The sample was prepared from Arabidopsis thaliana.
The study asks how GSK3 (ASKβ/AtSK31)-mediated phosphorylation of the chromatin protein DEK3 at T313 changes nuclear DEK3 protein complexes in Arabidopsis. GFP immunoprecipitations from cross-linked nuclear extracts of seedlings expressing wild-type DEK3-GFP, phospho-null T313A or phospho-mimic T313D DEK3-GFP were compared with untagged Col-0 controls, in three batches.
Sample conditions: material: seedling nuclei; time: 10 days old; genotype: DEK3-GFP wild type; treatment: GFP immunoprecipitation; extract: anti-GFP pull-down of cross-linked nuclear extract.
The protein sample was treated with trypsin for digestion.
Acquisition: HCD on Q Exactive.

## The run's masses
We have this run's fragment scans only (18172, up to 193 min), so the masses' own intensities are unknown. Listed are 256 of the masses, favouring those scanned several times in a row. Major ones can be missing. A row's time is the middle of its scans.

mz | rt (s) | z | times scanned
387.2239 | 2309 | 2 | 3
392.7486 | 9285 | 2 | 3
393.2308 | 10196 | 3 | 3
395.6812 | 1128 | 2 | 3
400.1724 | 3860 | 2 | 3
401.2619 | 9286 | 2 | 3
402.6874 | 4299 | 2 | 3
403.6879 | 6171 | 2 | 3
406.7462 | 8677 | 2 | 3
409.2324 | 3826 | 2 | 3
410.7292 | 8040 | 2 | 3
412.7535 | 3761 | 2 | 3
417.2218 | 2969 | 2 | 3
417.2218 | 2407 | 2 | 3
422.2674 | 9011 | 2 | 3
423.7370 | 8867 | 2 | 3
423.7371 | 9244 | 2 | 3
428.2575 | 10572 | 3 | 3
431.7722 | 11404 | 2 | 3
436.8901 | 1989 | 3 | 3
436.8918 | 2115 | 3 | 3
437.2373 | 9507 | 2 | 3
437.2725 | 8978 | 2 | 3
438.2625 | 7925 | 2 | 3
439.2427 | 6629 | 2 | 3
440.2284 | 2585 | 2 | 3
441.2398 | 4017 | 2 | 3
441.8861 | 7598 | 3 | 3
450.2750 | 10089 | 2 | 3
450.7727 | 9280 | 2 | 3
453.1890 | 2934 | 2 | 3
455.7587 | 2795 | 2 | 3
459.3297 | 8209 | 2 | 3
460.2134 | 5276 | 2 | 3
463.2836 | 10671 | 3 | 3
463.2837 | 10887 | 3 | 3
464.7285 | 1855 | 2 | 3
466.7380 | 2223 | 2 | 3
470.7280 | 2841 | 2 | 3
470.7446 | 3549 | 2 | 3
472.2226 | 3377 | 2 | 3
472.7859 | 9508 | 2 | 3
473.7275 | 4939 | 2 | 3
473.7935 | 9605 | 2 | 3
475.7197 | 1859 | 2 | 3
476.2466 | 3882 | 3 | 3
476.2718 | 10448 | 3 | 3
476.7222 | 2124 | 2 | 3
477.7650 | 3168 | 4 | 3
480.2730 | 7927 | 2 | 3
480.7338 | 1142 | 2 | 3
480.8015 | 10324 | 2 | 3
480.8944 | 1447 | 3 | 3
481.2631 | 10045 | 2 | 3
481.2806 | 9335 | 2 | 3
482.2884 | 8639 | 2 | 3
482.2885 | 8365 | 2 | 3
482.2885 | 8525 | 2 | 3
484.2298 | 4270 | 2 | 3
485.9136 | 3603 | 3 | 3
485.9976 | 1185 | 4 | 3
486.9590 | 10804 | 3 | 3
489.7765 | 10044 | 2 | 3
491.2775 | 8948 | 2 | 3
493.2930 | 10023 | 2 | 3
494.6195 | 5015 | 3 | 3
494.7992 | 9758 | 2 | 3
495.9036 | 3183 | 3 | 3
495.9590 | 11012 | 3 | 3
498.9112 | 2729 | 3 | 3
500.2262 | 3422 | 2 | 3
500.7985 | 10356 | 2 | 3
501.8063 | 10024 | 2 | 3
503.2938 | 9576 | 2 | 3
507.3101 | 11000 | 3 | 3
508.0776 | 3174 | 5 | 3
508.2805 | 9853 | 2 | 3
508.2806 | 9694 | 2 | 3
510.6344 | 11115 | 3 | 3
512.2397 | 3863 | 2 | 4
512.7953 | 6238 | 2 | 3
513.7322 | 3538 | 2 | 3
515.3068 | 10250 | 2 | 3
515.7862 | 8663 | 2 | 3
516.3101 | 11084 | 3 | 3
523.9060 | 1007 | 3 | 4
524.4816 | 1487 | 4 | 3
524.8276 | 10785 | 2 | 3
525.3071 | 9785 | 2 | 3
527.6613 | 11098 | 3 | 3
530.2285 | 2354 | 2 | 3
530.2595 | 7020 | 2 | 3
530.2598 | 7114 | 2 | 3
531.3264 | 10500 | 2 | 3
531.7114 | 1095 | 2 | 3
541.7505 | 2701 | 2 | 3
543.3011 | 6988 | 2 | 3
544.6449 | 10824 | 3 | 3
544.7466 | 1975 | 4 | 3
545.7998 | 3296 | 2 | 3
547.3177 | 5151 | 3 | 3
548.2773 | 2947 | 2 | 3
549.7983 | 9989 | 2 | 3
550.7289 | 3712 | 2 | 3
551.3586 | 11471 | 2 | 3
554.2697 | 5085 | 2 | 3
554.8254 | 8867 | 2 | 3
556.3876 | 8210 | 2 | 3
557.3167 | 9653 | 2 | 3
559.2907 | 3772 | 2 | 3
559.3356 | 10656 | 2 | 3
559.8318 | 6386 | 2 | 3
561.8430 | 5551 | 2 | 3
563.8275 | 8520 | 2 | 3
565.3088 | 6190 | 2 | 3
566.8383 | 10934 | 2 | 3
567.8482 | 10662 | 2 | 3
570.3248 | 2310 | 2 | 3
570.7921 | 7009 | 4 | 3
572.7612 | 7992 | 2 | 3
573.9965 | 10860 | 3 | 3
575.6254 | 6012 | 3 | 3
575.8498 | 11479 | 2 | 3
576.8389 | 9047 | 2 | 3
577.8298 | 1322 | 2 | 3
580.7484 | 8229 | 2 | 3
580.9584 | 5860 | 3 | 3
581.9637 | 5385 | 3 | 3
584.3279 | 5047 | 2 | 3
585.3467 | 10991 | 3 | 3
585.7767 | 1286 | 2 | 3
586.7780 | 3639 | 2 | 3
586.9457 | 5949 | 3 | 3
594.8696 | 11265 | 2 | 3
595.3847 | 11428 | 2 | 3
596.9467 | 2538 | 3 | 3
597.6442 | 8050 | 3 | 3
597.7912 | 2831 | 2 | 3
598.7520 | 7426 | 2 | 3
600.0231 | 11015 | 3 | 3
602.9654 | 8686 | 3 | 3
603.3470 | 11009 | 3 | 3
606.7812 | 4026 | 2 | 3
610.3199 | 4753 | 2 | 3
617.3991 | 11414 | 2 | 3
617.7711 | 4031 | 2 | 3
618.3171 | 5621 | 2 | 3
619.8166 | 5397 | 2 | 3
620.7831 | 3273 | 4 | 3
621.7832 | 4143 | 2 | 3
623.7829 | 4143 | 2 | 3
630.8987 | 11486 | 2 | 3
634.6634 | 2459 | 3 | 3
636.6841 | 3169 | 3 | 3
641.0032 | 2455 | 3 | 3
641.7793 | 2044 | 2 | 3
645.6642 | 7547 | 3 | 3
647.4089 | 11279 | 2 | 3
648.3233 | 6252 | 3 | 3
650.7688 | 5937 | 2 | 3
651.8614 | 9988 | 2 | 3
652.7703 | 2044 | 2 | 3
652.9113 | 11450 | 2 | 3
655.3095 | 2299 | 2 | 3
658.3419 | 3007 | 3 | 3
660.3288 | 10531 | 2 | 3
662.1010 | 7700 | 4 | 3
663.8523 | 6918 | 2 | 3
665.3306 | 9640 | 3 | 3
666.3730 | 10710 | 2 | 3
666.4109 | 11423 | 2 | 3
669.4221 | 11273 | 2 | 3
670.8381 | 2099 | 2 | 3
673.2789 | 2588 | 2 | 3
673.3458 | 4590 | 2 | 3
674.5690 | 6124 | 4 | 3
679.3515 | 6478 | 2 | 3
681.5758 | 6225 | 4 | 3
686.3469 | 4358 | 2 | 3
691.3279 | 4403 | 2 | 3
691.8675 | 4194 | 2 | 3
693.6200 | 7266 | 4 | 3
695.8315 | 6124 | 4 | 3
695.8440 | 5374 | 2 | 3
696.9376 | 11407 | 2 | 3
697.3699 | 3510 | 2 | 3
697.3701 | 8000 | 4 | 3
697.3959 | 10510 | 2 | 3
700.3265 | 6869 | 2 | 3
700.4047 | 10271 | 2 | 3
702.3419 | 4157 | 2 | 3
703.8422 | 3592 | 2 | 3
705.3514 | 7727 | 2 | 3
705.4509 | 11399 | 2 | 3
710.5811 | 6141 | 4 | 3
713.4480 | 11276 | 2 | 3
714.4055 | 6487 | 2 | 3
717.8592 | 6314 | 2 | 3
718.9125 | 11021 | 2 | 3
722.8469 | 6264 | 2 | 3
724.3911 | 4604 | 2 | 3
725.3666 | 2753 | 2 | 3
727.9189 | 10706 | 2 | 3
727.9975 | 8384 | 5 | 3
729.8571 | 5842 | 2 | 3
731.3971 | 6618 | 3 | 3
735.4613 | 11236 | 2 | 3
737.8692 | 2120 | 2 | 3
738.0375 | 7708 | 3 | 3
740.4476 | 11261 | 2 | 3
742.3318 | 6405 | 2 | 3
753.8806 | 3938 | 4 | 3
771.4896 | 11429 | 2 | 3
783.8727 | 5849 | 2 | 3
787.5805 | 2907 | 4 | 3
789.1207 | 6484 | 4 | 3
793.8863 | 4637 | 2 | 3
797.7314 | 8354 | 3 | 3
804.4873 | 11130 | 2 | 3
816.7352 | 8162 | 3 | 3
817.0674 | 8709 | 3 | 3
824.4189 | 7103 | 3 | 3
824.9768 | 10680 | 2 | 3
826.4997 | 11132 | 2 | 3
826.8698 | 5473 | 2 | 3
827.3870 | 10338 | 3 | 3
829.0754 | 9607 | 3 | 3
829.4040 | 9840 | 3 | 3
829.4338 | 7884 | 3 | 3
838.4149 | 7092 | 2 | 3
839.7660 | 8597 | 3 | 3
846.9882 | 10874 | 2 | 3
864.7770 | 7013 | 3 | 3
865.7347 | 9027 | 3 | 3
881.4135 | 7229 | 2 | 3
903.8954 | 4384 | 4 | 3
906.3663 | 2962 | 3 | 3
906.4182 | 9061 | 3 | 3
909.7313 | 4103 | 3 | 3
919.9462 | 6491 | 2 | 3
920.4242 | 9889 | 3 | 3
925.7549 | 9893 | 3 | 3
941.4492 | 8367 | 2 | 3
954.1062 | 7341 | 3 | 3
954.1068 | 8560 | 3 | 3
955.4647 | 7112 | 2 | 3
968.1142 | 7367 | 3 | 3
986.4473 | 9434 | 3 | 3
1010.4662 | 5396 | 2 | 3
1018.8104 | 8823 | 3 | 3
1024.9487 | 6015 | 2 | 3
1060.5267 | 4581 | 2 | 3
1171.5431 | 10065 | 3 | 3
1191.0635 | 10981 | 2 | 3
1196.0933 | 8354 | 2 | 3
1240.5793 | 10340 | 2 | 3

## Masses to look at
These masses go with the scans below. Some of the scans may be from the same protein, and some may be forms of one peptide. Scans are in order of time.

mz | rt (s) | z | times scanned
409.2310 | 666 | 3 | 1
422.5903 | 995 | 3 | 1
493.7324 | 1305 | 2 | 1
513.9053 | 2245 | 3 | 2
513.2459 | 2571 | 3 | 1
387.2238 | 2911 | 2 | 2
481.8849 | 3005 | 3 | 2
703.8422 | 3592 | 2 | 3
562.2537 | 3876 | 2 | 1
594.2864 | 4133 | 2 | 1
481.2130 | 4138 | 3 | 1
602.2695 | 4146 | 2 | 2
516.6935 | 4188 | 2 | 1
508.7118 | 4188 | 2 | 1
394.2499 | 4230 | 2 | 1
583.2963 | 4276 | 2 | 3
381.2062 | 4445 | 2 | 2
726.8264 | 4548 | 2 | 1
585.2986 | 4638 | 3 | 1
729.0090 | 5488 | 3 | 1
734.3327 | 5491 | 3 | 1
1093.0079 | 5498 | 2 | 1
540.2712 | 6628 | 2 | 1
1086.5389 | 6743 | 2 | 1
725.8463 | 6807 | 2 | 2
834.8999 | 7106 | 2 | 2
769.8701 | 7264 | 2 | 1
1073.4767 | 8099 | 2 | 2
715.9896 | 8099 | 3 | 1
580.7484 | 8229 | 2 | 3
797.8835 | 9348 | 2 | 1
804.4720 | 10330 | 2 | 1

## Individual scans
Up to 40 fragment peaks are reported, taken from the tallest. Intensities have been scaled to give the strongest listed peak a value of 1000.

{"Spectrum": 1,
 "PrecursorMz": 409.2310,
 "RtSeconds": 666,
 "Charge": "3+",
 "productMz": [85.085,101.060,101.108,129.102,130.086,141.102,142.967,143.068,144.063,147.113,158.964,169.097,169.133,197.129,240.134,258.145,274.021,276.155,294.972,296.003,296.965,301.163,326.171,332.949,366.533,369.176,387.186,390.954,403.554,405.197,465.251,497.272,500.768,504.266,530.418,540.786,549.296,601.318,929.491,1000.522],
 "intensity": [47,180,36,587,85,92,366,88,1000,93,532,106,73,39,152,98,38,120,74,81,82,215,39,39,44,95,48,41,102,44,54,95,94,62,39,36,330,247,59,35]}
Shortlist:
  KPAAEKPVEEK: 0.99
From: Histone H2B.6 (H2B, O23629)
Peaks accounted for:
101.108: a1
129.102: y1-H2O
130.086: y1-NH3
147.113: y1
240.134: b5-H2O++
258.145: y2-H2O
276.155: y2
301.163: y5++
326.171: internal PVE
366.533: y10+++
369.176: internal PAAE
387.186: y3-H2O
403.554: precursor-NH3+++
405.197: y3
465.251: y8++
497.272: b5
500.768: y9++
504.266: y4
540.786: y10-NH3++
549.296: y10++
601.318: y5
929.491: y8
1000.522: y9

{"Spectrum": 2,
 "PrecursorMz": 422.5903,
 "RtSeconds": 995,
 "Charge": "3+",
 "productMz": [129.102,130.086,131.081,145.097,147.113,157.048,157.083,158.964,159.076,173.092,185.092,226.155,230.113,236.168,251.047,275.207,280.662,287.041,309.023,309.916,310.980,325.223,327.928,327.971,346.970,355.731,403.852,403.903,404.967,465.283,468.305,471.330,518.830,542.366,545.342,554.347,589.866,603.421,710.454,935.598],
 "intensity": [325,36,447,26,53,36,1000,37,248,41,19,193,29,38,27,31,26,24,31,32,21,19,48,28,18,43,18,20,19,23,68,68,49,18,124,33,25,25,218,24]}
Shortlist:
  SAATPKPAAPVKK: 0.99
From: Histone H1.2 (At2g30620, P26569)
Peaks accounted for:
129.102: y1-H2O
130.086: y1-NH3
131.081: a2
145.097: internal AT-CO
147.113: y1
159.076: b2
173.092: internal AT
226.155: internal PK
230.113: b3
236.168: y4++
275.207: y2
325.223: internal PVK
355.731: y7++
465.283: internal PKPAA
468.305: y9++
471.330: y4
518.830: y10++
542.366: y5
545.342: y11-H2O++
554.347: y11++
589.866: y12++
710.454: y7
935.598: y9

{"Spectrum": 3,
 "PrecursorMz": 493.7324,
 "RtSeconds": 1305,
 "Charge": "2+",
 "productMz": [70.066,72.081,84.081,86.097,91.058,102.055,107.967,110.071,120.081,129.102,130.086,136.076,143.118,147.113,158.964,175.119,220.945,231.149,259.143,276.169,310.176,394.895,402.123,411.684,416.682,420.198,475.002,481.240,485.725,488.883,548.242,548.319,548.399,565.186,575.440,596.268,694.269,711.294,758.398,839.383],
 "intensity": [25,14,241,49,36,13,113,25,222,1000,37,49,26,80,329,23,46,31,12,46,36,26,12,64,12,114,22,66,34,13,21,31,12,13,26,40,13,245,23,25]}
Shortlist: unidentified

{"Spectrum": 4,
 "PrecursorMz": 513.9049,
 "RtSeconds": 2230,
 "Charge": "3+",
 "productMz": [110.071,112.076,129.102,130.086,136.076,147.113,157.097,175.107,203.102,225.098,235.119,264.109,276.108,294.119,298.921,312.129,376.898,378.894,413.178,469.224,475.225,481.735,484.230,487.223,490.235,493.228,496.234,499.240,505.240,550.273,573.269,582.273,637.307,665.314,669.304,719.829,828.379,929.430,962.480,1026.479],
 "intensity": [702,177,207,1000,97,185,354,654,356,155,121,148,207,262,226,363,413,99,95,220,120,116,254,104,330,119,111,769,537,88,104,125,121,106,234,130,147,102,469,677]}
Shortlist:
  TTSSHPTYEEM[+15.9949]IK: 0.99
From: Histone H1.2 (At2g30620, P26569)
Peaks accounted for:
110.071: imm(H)
129.102: y1-H2O
130.086: y1-NH3
136.076: imm(Y)
147.113: y1
175.107: a2
203.102: b2
225.098: internal SH
235.119: internal HP
294.119: internal SSH-H2O
312.129: internal SSH
413.178: internal TSSH
550.273: y9-CH4SO++
573.269: y9-H2O++
582.273: y9++
637.307: y11-CH4SO++
665.314: y5
669.304: y11++
719.829: y12++
828.379: y6
929.430: y7
962.480: y8-CH4SO
1026.479: y8

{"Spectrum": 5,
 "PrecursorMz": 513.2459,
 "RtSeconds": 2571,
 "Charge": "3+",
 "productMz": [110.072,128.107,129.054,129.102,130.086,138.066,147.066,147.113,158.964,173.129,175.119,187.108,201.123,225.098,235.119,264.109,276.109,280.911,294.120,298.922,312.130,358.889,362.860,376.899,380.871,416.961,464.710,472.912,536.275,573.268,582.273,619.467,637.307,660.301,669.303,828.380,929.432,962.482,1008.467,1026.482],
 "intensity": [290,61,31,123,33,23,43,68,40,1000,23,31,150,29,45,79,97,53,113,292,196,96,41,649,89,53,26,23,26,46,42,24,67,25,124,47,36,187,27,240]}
Shortlist:
  TVSSHPTYEEM[+15.9949]IK: 0.99
From: Histone H1.1 (At1g06760, P26568)
Peaks accounted for:
110.072: imm(H)
129.102: y1-H2O
130.086: y1-NH3
147.113: y1
173.129: a2
187.108: internal VS
201.123: b2
225.098: internal SH
235.119: internal HP
294.120: internal SSH-H2O
312.130: internal SSH
536.275: y4
573.268: y9-H2O++
582.273: y9++
637.307: y11-CH4SO++
660.301: y11-H2O++
669.303: y11++
828.380: y6
929.432: y7
962.482: y8-CH4SO
1008.467: y8-H2O
1026.482: y8

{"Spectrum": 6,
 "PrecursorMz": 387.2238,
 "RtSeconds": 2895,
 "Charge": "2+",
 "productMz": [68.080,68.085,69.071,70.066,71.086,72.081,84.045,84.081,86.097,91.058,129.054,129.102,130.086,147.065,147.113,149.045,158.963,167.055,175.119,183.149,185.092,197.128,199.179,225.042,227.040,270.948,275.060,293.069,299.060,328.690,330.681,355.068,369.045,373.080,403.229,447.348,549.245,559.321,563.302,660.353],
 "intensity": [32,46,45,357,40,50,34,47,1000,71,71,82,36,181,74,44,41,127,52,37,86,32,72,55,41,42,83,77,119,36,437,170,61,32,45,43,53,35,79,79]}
Shortlist:
  IPSLSEK: 0.75
From: Small ribosomal subunit protein uS14c (rps14, P56804), if the peptide is right
Peaks accounted for:
70.066: imm(P)
84.045: imm(E-H2O)
84.081: imm(K-NH3)
86.097: imm(L/I)
129.102: y1-H2O
130.086: y1-NH3
147.113: y1
183.149: a2
185.092: internal PS
330.681: y6++
563.302: y5
660.353: y6

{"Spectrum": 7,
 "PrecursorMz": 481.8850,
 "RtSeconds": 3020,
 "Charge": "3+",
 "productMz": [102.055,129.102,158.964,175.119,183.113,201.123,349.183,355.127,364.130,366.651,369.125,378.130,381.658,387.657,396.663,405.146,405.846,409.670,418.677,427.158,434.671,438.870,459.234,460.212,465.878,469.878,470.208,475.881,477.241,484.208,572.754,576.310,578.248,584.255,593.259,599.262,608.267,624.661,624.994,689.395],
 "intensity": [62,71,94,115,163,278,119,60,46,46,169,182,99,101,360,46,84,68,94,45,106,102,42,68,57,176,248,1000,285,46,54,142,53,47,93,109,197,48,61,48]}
Shortlist:
  EVASNSELVQSSR + a calcium ion in place of two protons (+37.947 Da) (site open): 0.90
Peaks accounted for:
102.055: a1
175.119: y1
201.123: a2
349.183: y3
405.846: y11+++
438.870: y12+++
459.234: y4-H2O
460.212: y4-NH3
475.881: precursor-H2O+++
477.241: y4
484.208: b5-NH3
572.754: y10++
576.310: y5
599.262: y11-H2O++
608.267: y11++
689.395: y6

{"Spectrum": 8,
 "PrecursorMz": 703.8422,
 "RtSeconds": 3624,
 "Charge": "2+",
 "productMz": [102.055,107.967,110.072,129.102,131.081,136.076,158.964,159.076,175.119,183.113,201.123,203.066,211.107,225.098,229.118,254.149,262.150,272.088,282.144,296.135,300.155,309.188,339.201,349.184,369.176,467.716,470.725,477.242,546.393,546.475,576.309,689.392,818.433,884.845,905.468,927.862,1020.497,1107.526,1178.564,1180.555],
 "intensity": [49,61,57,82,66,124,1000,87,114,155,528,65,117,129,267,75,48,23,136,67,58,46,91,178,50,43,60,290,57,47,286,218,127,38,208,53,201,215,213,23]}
Against scan 7, this peptide measures about 36.96 Da lighter. Recurring here: scan 7's y1, y3, y4, y5 and y6.
Shortlist:
  EVASN[+0.9840]SELVQSSR: 0.99
Peaks accounted for:
102.055: a1
131.081: internal AS-CO
159.076: internal AS
175.119: y1
201.123: a2
203.066: internal SN[+0.9840]
211.107: b2-H2O
229.118: b2
262.150: y2
282.144: b3-H2O
300.155: b3
349.184: y3
369.176: b4-H2O
477.242: y4
576.309: y5
689.392: y6
818.433: y7
905.468: y8
1020.497: y9
1107.526: y10
1178.564: y11

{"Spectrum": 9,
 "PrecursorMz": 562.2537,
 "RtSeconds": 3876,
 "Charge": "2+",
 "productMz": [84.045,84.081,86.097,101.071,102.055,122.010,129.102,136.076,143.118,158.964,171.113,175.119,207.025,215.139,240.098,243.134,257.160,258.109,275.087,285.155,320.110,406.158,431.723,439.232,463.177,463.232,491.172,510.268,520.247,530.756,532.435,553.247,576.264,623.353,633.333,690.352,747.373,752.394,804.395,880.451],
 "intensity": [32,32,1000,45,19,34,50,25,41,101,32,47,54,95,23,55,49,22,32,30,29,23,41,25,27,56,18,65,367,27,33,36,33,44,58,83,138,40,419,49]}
Shortlist:
  C[+45.9877]GIGGGIGGGSSR: 0.90
Peaks accounted for:
86.097: imm(L/I)
122.010: a1
143.118: internal GI-CO
171.113: internal GI
175.119: y1
207.025: b2
285.155: internal GIGG
320.110: b3
463.177: a6
491.172: b6
520.247: y6
553.247: precursor-H2O++
633.333: y7
690.352: y8
747.373: y9
804.395: y10

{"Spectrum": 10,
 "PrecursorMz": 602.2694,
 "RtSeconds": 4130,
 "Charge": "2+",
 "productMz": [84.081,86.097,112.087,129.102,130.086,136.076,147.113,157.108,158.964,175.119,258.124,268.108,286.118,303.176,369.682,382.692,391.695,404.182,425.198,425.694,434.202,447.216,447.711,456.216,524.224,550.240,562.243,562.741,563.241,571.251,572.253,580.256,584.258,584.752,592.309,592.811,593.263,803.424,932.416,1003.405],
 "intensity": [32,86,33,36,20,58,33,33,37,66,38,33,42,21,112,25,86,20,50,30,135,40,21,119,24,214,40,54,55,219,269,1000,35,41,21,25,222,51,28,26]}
Shortlist: not identified

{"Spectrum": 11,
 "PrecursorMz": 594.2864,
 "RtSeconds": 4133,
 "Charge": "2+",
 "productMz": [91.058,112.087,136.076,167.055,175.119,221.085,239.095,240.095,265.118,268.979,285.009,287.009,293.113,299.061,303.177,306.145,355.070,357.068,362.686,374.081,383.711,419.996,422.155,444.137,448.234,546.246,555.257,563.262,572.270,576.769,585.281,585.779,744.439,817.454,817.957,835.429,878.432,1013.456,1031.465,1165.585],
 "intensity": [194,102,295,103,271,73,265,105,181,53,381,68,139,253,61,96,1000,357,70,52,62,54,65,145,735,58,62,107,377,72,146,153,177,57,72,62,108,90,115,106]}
Shortlist: no reliable match

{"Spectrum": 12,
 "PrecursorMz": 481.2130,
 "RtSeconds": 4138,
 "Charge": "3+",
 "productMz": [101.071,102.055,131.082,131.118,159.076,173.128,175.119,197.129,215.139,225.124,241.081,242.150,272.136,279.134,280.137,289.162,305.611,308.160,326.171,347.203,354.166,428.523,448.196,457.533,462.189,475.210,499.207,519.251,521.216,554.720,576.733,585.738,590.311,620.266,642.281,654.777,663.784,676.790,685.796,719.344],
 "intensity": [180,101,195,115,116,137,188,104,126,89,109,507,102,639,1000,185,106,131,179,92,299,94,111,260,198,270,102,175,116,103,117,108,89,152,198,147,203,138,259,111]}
Shortlist:
  ASLEGNLAETENR, carrying a calcium ion in place of two protons (+37.947 Da) at an undetermined site: 0.90
Peaks accounted for:
102.055: imm(E)
131.082: a2
159.076: b2
175.119: y1
272.136: y2-NH3
289.162: y2
428.523: y11+++
457.533: y12+++
475.210: precursor-H2O+++
519.251: y4
576.733: y10-H2O++
585.738: y10++
642.281: y11++
676.790: y12-H2O++
685.796: y12++

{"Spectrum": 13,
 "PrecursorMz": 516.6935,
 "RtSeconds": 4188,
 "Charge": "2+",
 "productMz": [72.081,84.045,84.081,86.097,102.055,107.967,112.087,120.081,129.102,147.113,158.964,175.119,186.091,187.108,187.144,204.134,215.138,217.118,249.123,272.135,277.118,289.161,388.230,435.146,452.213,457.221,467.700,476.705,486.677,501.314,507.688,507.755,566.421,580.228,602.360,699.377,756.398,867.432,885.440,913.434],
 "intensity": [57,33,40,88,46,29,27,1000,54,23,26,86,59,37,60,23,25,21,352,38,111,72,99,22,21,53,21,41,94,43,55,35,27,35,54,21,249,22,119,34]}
Shortlist: unknown

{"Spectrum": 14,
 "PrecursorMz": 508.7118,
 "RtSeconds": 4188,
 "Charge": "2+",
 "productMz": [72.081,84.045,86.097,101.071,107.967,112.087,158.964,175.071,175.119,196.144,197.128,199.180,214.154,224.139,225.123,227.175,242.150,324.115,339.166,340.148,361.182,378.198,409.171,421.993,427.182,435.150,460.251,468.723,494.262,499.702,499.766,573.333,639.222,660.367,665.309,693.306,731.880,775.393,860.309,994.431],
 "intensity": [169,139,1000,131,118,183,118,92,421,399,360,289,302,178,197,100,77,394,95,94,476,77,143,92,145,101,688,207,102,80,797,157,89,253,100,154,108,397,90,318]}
Shortlist:
  LLEGEEC[+45.9877]R and a sodium ion in place of a proton (+21.982 Da), position not fixed by the fragments: 0.30
Peaks accounted for:
84.045: imm(E-H2O)
86.097: imm(L/I)
112.087: imm(R-NH3)
175.119: y1
199.180: a2
227.175: b2
324.115: y2
378.198: b3
435.150: y3-H2O
499.702: precursor-H2O++
639.222: y5
665.309: a6
693.306: b6

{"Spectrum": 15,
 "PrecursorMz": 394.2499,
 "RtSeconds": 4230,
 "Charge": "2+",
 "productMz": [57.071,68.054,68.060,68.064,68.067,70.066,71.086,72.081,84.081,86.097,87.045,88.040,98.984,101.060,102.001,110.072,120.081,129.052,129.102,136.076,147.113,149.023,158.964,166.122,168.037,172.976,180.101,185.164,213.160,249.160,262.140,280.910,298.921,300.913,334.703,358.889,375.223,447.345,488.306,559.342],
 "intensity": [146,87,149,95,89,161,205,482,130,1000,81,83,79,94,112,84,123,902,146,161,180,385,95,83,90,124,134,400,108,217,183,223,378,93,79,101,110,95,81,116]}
Shortlist:
  VLSIIDK: 0.50
  VLSLLDK: 0.20
Leucine and isoleucine cannot be told apart here.
From: ATPase 2, plasma membrane-type (AHA2, P19456) (or a close relative), if the peptide is right
Peaks accounted for (best match):
72.081: imm(V)
84.081: imm(K-NH3)
86.097: imm(L/I)
88.040: imm(D)
129.102: y1-H2O
147.113: y1
185.164: a2
213.160: b2
262.140: y2
375.223: y3
488.306: y4

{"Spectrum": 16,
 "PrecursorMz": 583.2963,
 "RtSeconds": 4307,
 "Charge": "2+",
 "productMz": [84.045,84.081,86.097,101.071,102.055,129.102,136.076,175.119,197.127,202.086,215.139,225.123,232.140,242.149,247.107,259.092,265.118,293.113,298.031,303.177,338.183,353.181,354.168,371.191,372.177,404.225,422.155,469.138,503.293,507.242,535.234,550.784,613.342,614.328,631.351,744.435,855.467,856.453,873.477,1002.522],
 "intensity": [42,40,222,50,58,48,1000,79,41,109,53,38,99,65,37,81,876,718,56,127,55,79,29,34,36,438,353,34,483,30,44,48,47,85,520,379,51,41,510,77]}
Shortlist:
  YEELQVTAGR: 0.99
Peaks accounted for:
84.045: imm(E-H2O)
86.097: imm(L/I)
101.071: imm(Q)
102.055: imm(E)
136.076: imm(Y)
175.119: y1
232.140: y2
242.149: internal LQ
259.092: internal EE
265.118: a2
293.113: b2
303.177: y3
353.181: internal ELQ-H2O
354.168: internal EEL-H2O
371.191: internal ELQ
372.177: internal EEL
404.225: y4
422.155: b3
503.293: y5
507.242: a4
535.234: b4
613.342: y6-H2O
614.328: y6-NH3
631.351: y6
744.435: y7
855.467: y8-H2O
856.453: y8-NH3
873.477: y8
1002.522: y9

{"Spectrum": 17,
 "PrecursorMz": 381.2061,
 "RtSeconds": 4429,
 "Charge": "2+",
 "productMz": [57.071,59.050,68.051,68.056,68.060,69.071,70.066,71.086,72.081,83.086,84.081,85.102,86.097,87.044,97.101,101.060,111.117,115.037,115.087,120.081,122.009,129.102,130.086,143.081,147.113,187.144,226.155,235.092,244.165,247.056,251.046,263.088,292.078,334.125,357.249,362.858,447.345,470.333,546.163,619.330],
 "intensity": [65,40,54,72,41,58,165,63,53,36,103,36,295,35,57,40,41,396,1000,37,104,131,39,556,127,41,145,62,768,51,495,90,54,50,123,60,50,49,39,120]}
Shortlist:
  AAC[+45.9877]LLPK: 0.90
Peaks accounted for:
70.066: imm(P)
84.081: imm(K-NH3)
86.097: imm(L/I)
115.087: a2
129.102: y1-H2O
130.086: y1-NH3
143.081: b2
147.113: y1
226.155: y2-H2O
235.092: internal C[+45.9877]L-CO
244.165: y2
263.088: internal C[+45.9877]L
292.078: b3
334.125: internal AC[+45.9877]L
357.249: y3
470.333: y4
619.330: y5

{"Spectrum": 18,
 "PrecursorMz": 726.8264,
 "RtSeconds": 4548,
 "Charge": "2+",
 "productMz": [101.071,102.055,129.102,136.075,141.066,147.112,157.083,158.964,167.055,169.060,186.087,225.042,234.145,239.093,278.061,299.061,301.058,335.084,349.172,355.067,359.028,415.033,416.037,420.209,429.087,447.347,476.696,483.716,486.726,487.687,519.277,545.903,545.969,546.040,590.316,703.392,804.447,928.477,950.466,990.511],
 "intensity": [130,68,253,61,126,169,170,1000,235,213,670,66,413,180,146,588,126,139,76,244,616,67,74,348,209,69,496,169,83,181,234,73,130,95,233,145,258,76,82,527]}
Shortlist:
  ANC[+45.9877]QGETLAVADSK: 0.90
From: Probable nucleolar protein 5-2 (NOP5-2, Q9MAB3)
Peaks accounted for:
101.071: imm(Q)
102.055: imm(E)
129.102: y1-H2O
147.112: y1
169.060: b2-NH3
186.087: b2
234.145: y2
335.084: b3
349.172: y3
420.209: y4
519.277: y5
590.316: y6
703.392: y7
804.447: y8
990.511: y10

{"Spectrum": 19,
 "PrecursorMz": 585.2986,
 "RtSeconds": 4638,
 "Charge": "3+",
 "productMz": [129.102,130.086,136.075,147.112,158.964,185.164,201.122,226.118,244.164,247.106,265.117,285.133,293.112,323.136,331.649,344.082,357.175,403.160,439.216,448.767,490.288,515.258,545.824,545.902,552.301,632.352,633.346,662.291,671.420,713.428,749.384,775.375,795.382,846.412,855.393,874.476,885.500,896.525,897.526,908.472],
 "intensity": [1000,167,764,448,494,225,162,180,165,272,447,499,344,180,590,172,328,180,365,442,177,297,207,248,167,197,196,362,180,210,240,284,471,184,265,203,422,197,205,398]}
Shortlist:
  KSNGQM[+15.9949]LAINEIYEK: 0.99
From: Large ribosomal subunit protein eL20y (RPL18AB, P51418)
Peaks accounted for:
129.102: y1-H2O
130.086: y1-NH3
136.075: imm(Y)
147.112: y1
323.136: b6-NH3++
331.649: b6++
357.175: internal INE
439.216: y3
515.258: b5
552.301: y4
662.291: b6
775.375: b7
795.382: y6
846.412: b8
908.472: y7

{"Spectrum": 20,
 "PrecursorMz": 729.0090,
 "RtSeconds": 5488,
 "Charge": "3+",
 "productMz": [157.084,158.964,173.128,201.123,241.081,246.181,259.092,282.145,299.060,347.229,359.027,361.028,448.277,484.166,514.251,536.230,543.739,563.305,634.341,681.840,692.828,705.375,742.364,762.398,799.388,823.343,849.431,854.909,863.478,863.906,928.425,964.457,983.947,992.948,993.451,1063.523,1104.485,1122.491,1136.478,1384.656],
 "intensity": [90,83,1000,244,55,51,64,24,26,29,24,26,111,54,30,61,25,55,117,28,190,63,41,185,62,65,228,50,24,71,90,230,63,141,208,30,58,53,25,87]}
Shortlist: unknown

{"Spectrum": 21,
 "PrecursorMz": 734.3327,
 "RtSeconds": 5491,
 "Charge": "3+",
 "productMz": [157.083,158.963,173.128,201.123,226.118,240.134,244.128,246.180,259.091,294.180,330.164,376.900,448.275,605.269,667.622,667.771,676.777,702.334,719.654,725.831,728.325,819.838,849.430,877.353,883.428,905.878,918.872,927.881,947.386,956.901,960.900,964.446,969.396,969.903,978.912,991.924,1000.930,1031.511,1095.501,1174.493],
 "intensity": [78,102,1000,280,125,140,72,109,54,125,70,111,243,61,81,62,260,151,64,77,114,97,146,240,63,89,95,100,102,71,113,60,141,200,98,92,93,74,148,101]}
Shortlist:
  SIEEENVPTTVDSGAADTTVK plus a potassium ion in place of a proton (+37.956 Da), site not determined: 0.40
From: Histone H1.2 (At2g30620, P26569), if the peptide is right
Peaks accounted for:
173.128: a2
201.123: b2
246.180: y2
330.164: b3
448.275: y4
667.622: y19+++
728.325: precursor-H2O+++
849.430: y9
991.924: y19-H2O++
1000.930: y19++

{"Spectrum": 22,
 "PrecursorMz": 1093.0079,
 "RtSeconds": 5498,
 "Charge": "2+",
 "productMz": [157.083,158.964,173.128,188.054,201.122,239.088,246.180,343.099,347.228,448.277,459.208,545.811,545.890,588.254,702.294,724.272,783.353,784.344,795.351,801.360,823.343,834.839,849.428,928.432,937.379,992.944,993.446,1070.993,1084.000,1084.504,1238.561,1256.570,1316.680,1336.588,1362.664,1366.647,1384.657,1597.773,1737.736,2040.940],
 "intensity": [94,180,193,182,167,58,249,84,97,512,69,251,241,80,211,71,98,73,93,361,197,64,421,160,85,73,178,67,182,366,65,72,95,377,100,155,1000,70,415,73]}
Shortlist:
  SIEEENVPTTVDSGAADTTVK and a sodium ion in place of a proton (+21.982 Da), position not fixed by the fragments: 0.90
From: Histone H1.2 (At2g30620, P26569)
Peaks accounted for:
173.128: a2
201.122: b2
246.180: y2
347.228: y3
448.277: y4
459.208: b4
588.254: b5
702.294: b6
783.353: b7-H2O
784.344: b7-NH3
801.360: b7
849.428: y9
928.432: y18++
992.944: y19++
1084.000: precursor-H2O++
1084.504: precursor-NH3++
1336.588: b12
1366.647: y14-H2O
1384.657: y14
1597.773: y16
1737.736: b17

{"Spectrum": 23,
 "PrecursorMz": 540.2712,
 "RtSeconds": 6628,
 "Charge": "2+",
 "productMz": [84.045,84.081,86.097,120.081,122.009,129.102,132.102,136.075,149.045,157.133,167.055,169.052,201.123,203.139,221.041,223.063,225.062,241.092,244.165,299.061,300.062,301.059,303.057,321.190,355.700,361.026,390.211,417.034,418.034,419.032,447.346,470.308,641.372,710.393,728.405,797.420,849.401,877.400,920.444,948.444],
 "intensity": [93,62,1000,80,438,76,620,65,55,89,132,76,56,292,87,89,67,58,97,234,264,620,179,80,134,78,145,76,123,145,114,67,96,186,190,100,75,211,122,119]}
Shortlist:
  RISIGGGSC[+45.9877]AI: 0.75
Peaks accounted for:
86.097: imm(L/I)
132.102: y1
201.123: internal IS
203.139: y2
221.041: internal C[+45.9877]A
321.190: b7++
355.700: b8-H2O++
470.308: b4
641.372: b7
710.393: b8-H2O
728.405: b8
849.401: a9
877.400: b9
920.444: a10
948.444: b10

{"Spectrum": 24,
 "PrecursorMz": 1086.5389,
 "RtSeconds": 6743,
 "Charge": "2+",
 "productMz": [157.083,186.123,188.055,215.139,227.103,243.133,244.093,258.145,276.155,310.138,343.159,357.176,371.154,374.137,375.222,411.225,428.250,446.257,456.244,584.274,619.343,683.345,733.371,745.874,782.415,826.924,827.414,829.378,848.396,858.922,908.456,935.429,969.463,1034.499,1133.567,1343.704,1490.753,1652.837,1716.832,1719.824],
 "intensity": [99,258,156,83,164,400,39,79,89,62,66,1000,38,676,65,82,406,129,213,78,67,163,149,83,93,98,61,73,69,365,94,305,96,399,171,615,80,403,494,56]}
Shortlist:
  IENVPEM[+15.9949]PLVVSDSAEAVEK: 0.99
From: Large ribosomal subunit protein uL4z (RPL4A, Q9SF40) (or a close relative)
Peaks accounted for:
215.139: a2
227.103: internal PE
243.133: b2
244.093: internal EN
258.145: y2-H2O
276.155: y2
343.159: internal ENV
357.176: b3
374.137: internal PEM[+15.9949]
375.222: y3
428.250: y4-H2O
446.257: y4
456.244: b4
584.274: internal PEM[+15.9949]PL
683.345: internal PEM[+15.9949]PLV
733.371: y7
745.874: y14++
826.924: y16-CH4SO++
829.378: b7
848.396: y8
858.922: y16++
908.456: y17++
935.429: y9
1034.499: y10
1133.567: y11
1343.704: y13
1652.837: y16-CH4SO
1716.832: y16

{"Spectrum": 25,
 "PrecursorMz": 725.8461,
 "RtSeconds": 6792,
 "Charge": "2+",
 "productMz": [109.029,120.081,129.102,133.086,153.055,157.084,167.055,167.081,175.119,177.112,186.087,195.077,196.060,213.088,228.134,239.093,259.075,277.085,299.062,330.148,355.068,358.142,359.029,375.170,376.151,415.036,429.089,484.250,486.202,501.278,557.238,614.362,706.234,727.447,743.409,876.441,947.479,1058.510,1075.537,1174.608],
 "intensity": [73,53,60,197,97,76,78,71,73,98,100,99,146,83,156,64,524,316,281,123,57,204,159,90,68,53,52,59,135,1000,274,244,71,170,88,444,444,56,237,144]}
Shortlist:
  EM[+15.9949]VQAC[+45.9877]LLPGATR: 0.90
From: Small ribosomal subunit protein uS14c (rps14, P56804)
Peaks accounted for:
175.119: y1
213.088: b2-CH4SO
228.134: internal VQ
259.075: b2-H2O
277.085: b2
358.142: b3-H2O
375.170: internal M[+15.9949]VQ
376.151: b3
484.250: y5-NH3
486.202: b4-H2O
501.278: y5
557.238: b5-H2O
614.362: y6
706.234: b6-H2O
727.447: y7
876.441: y8
947.479: y9
1058.510: y10-NH3
1075.537: y10
1174.608: y11

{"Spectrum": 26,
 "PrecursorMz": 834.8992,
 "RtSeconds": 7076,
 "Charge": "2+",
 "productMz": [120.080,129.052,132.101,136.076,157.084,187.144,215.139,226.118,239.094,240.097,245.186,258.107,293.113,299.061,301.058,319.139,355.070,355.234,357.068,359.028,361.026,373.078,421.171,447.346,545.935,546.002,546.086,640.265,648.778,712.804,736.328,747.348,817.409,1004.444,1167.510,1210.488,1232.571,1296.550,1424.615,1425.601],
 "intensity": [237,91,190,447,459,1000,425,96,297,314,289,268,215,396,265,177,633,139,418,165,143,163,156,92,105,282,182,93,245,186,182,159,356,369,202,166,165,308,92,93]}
Shortlist:
  TLNDM[+15.9949]RQEYEQLI: 0.99
Peaks accounted for:
132.101: y1
136.076: imm(Y)
187.144: a2
215.139: b2
245.186: y2
355.234: y3-H2O
421.171: internal QEY
640.265: b10-NH3++
648.778: b10++
712.804: b11++
747.348: b6
1004.444: b8
1167.510: b9
1296.550: b10
1424.615: b11

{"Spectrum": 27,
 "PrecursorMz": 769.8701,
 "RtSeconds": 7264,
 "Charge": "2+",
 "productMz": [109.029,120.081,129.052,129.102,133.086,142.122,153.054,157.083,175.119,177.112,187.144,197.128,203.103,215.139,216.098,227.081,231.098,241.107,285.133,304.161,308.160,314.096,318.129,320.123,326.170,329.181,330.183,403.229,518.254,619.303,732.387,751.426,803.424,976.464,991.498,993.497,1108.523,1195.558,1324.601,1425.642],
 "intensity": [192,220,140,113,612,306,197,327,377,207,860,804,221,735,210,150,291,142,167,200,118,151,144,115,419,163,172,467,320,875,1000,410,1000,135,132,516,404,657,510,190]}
Shortlist:
  ITESDW[+3.9949]ALTDVER: 0.90
From: Sister chromatid cohesion protein PDS5 homolog A (PDS5A, B6EUB3)
Peaks accounted for:
175.119: y1
187.144: a2
197.128: b2-H2O
203.103: internal TE-CO
215.139: b2
231.098: internal TE
304.161: y2
318.129: internal TES
326.170: b3-H2O
403.229: y3
518.254: y4
619.303: y5
732.387: y6
803.424: y7
976.464: y8-NH3
993.497: y8
1108.523: y9
1195.558: y10
1324.601: y11
1425.642: y12

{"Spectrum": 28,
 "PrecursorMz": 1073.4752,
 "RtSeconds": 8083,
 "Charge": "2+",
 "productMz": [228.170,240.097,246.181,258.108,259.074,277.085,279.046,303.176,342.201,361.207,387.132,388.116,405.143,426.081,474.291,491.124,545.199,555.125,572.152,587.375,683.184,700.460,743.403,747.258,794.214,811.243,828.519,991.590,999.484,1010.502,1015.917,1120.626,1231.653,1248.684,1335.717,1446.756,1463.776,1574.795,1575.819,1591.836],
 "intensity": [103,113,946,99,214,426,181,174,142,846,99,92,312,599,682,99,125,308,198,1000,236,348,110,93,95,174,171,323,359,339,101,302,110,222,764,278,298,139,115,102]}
Shortlist:
  C[+45.9877]EM[+15.9949]EQQSQEYQILLDVK: 0.90
Peaks accounted for:
228.170: y2-H2O
240.097: internal EQ-H2O
246.181: y2
258.108: internal EQ
259.074: internal EM[+15.9949]-H2O
277.085: internal EM[+15.9949]
279.046: b2
342.201: internal LLD
361.207: y3
387.132: internal M[+15.9949]EQ-H2O
405.143: internal M[+15.9949]EQ
426.081: b3
474.291: y4
491.124: b4-CH4SO
555.125: b4
587.375: y5
683.184: b5
700.460: y6
794.214: b6-NH3
811.243: b6
828.519: y7
991.590: y8
1120.626: y9
1231.653: y10-NH3
1248.684: y10
1335.717: y11
1446.756: y12-NH3
1463.776: y12
1574.795: y13-NH3
1591.836: y13

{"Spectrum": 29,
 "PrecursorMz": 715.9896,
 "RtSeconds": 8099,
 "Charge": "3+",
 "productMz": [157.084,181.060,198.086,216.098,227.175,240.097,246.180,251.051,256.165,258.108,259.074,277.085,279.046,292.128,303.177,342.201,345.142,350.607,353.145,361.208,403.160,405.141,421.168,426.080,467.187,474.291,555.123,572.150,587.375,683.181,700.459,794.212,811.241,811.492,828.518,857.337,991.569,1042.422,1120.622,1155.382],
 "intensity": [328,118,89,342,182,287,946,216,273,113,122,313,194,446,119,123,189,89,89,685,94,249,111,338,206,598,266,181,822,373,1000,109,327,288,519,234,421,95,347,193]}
Same neutral mass as scan 28, in a different charge state and at about the same time. Recurring here: scan 28's b6, y2, y3, y4, y5, y6, y7 and y9.
Shortlist:
  C[+45.9877]EM[+15.9949]EQQSQEYQILLDVK: 0.90
Peaks accounted for:
198.086: internal QS-H2O
216.098: internal QS
227.175: internal IL
240.097: internal EQ-H2O
246.180: y2
251.051: a2
258.108: internal EQ
259.074: internal EM[+15.9949]-H2O
277.085: internal EM[+15.9949]
279.046: b2
292.128: internal YQ
342.201: internal LLD
345.142: internal SQE
361.208: y3
403.160: internal QEY-H2O
405.141: internal M[+15.9949]EQ
421.168: internal QEY
426.080: b3
474.291: y4
555.123: b4
587.375: y5
683.181: b5
700.459: y6
794.212: b6-NH3
811.241: b6
811.492: y7-NH3
828.518: y7
1120.622: y9
1155.382: b9

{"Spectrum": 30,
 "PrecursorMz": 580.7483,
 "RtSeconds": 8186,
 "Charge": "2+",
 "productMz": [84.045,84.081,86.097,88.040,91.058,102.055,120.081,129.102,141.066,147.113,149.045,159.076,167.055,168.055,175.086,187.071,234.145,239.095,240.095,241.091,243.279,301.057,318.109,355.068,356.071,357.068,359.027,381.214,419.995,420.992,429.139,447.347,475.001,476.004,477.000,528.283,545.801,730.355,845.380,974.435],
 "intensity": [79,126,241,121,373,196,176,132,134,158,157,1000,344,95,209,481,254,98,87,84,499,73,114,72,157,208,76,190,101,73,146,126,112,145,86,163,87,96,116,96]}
Shortlist:
  DAEDW[+15.9949]FFSK: 0.90
Peaks accounted for:
84.045: imm(E-H2O)
84.081: imm(K-NH3)
88.040: a1
102.055: imm(E)
120.081: imm(F)
129.102: y1-H2O
147.113: y1
159.076: a2
187.071: b2
234.145: y2
381.214: y3
528.283: y4
730.355: y5
845.380: y6
974.435: y7

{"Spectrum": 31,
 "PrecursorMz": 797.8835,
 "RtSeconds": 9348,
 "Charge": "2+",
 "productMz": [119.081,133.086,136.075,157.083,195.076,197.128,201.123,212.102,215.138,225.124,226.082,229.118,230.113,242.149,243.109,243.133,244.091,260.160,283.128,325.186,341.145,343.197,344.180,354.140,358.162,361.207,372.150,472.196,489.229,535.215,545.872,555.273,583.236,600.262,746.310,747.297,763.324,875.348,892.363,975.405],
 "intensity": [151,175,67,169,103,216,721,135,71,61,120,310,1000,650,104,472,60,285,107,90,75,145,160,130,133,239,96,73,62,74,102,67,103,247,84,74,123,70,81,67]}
Shortlist:
  DIENQYETQITQI: 0.99
Peaks accounted for:
136.075: imm(Y)
197.128: internal IT-H2O
201.123: a2
212.102: internal TQ-H2O
215.138: internal IT
226.082: internal EN-H2O
229.118: b2
230.113: internal TQ
242.149: y2-H2O
243.109: internal NQ
243.133: y2-NH3
244.091: internal EN
260.160: y2
343.197: y3-H2O
344.180: y3-NH3
354.140: internal ENQ-H2O
358.162: b3
361.207: y3
372.150: internal ENQ
535.215: internal ENQY
583.236: b5-NH3
600.262: b5
763.324: b6
892.363: b7
975.405: b8-H2O

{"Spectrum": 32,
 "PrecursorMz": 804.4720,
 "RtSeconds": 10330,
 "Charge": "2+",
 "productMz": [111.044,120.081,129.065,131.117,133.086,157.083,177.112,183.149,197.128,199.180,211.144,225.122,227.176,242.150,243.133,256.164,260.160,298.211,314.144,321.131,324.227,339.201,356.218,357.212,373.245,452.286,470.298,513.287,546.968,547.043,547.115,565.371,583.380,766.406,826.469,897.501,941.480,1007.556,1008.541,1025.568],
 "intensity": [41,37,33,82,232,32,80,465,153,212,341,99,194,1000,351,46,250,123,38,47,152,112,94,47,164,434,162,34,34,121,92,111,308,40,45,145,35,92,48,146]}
Shortlist:
  IIAATIENAQPILQI: 0.99
Peaks accounted for:
183.149: internal PI-CO
199.180: a2
211.144: internal PI
227.176: b2
242.150: y2-H2O
243.133: y2-NH3
256.164: internal IAA
260.160: y2
298.211: b3
314.144: internal NAQ
324.227: internal PIL
339.201: internal QPI
356.218: y3-NH3
357.212: internal IAAT
373.245: y3
452.286: b5-H2O
470.298: b5
565.371: b6-H2O
583.380: b6
826.469: b8
897.501: b9
1007.556: b10-H2O
1008.541: b10-NH3
1025.568: b10

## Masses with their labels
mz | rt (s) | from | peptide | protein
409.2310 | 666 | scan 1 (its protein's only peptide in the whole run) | KPAAEKPVEEK | H2B (rests on one peptide)
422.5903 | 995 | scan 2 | SAATPKPAAPVKK | At2g30620
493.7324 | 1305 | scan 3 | unknown | -
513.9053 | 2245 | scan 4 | TTSSHPTYEEM[+15.9949]IK | At2g30620
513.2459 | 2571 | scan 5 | TVSSHPTYEEM[+15.9949]IK | At1g06760
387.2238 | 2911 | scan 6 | IPSLSEK (uncertain) | rps14, if the peptide is right
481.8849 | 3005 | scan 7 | EVASNSELVQSSR and a calcium ion in place of two protons (+37.947 Da), position not fixed by the fragments | -
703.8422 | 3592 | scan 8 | EVASN[+0.9840]SELVQSSR | -
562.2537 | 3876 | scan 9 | C[+45.9877]GIGGGIGGGSSR | -
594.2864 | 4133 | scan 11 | unknown | -
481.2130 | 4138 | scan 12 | ASLEGNLAETENR plus a calcium ion in place of two protons (+37.947 Da), site not determined | -
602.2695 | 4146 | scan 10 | unknown | -
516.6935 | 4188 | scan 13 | unknown | -
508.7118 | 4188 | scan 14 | LLEGEEC[+45.9877]R, carrying a sodium ion in place of a proton (+21.982 Da) at an undetermined site (only a guess) | -
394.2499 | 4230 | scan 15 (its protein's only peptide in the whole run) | VLSIIDK (uncertain) | AHA2 (or a close relative), if the peptide is right (rests on one peptide)
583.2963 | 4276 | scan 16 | YEELQVTAGR | -
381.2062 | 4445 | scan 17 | AAC[+45.9877]LLPK | -
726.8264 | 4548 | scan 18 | ANC[+45.9877]QGETLAVADSK | NOP5-2
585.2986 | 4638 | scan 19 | KSNGQM[+15.9949]LAINEIYEK | RPL18AB
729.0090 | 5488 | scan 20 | unknown | -
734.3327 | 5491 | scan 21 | SIEEENVPTTVDSGAADTTVK with a potassium ion in place of a proton (+37.956 Da) (unlocalised) (only a guess) | At2g30620, if the peptide is right
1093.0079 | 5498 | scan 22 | SIEEENVPTTVDSGAADTTVK plus a sodium ion in place of a proton (+21.982 Da), site not determined | At2g30620
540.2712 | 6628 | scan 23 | RISIGGGSC[+45.9877]AI (uncertain) | -
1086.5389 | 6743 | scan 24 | IENVPEM[+15.9949]PLVVSDSAEAVEK | RPL4A (or a close relative)
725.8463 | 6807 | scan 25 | EM[+15.9949]VQAC[+45.9877]LLPGATR | rps14
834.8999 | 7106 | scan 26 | TLNDM[+15.9949]RQEYEQLI | -
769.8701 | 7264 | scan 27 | ITESDW[+3.9949]ALTDVER | PDS5A
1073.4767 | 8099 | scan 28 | C[+45.9877]EM[+15.9949]EQQSQEYQILLDVK | -
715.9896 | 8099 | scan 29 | C[+45.9877]EM[+15.9949]EQQSQEYQILLDVK | -
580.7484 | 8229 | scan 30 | DAEDW[+15.9949]FFSK | -
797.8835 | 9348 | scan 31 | DIENQYETQITQI | -
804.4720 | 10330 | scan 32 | IIAATIENAQPILQI | -

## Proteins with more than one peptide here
- Scans 2, 4 and 22: 3 peptides of Histone H1.2 (At2g30620, P26569). These scans cover residues 2-22, 58-70 and 133-145 of its 273 residues. Scan 21 may belong here too.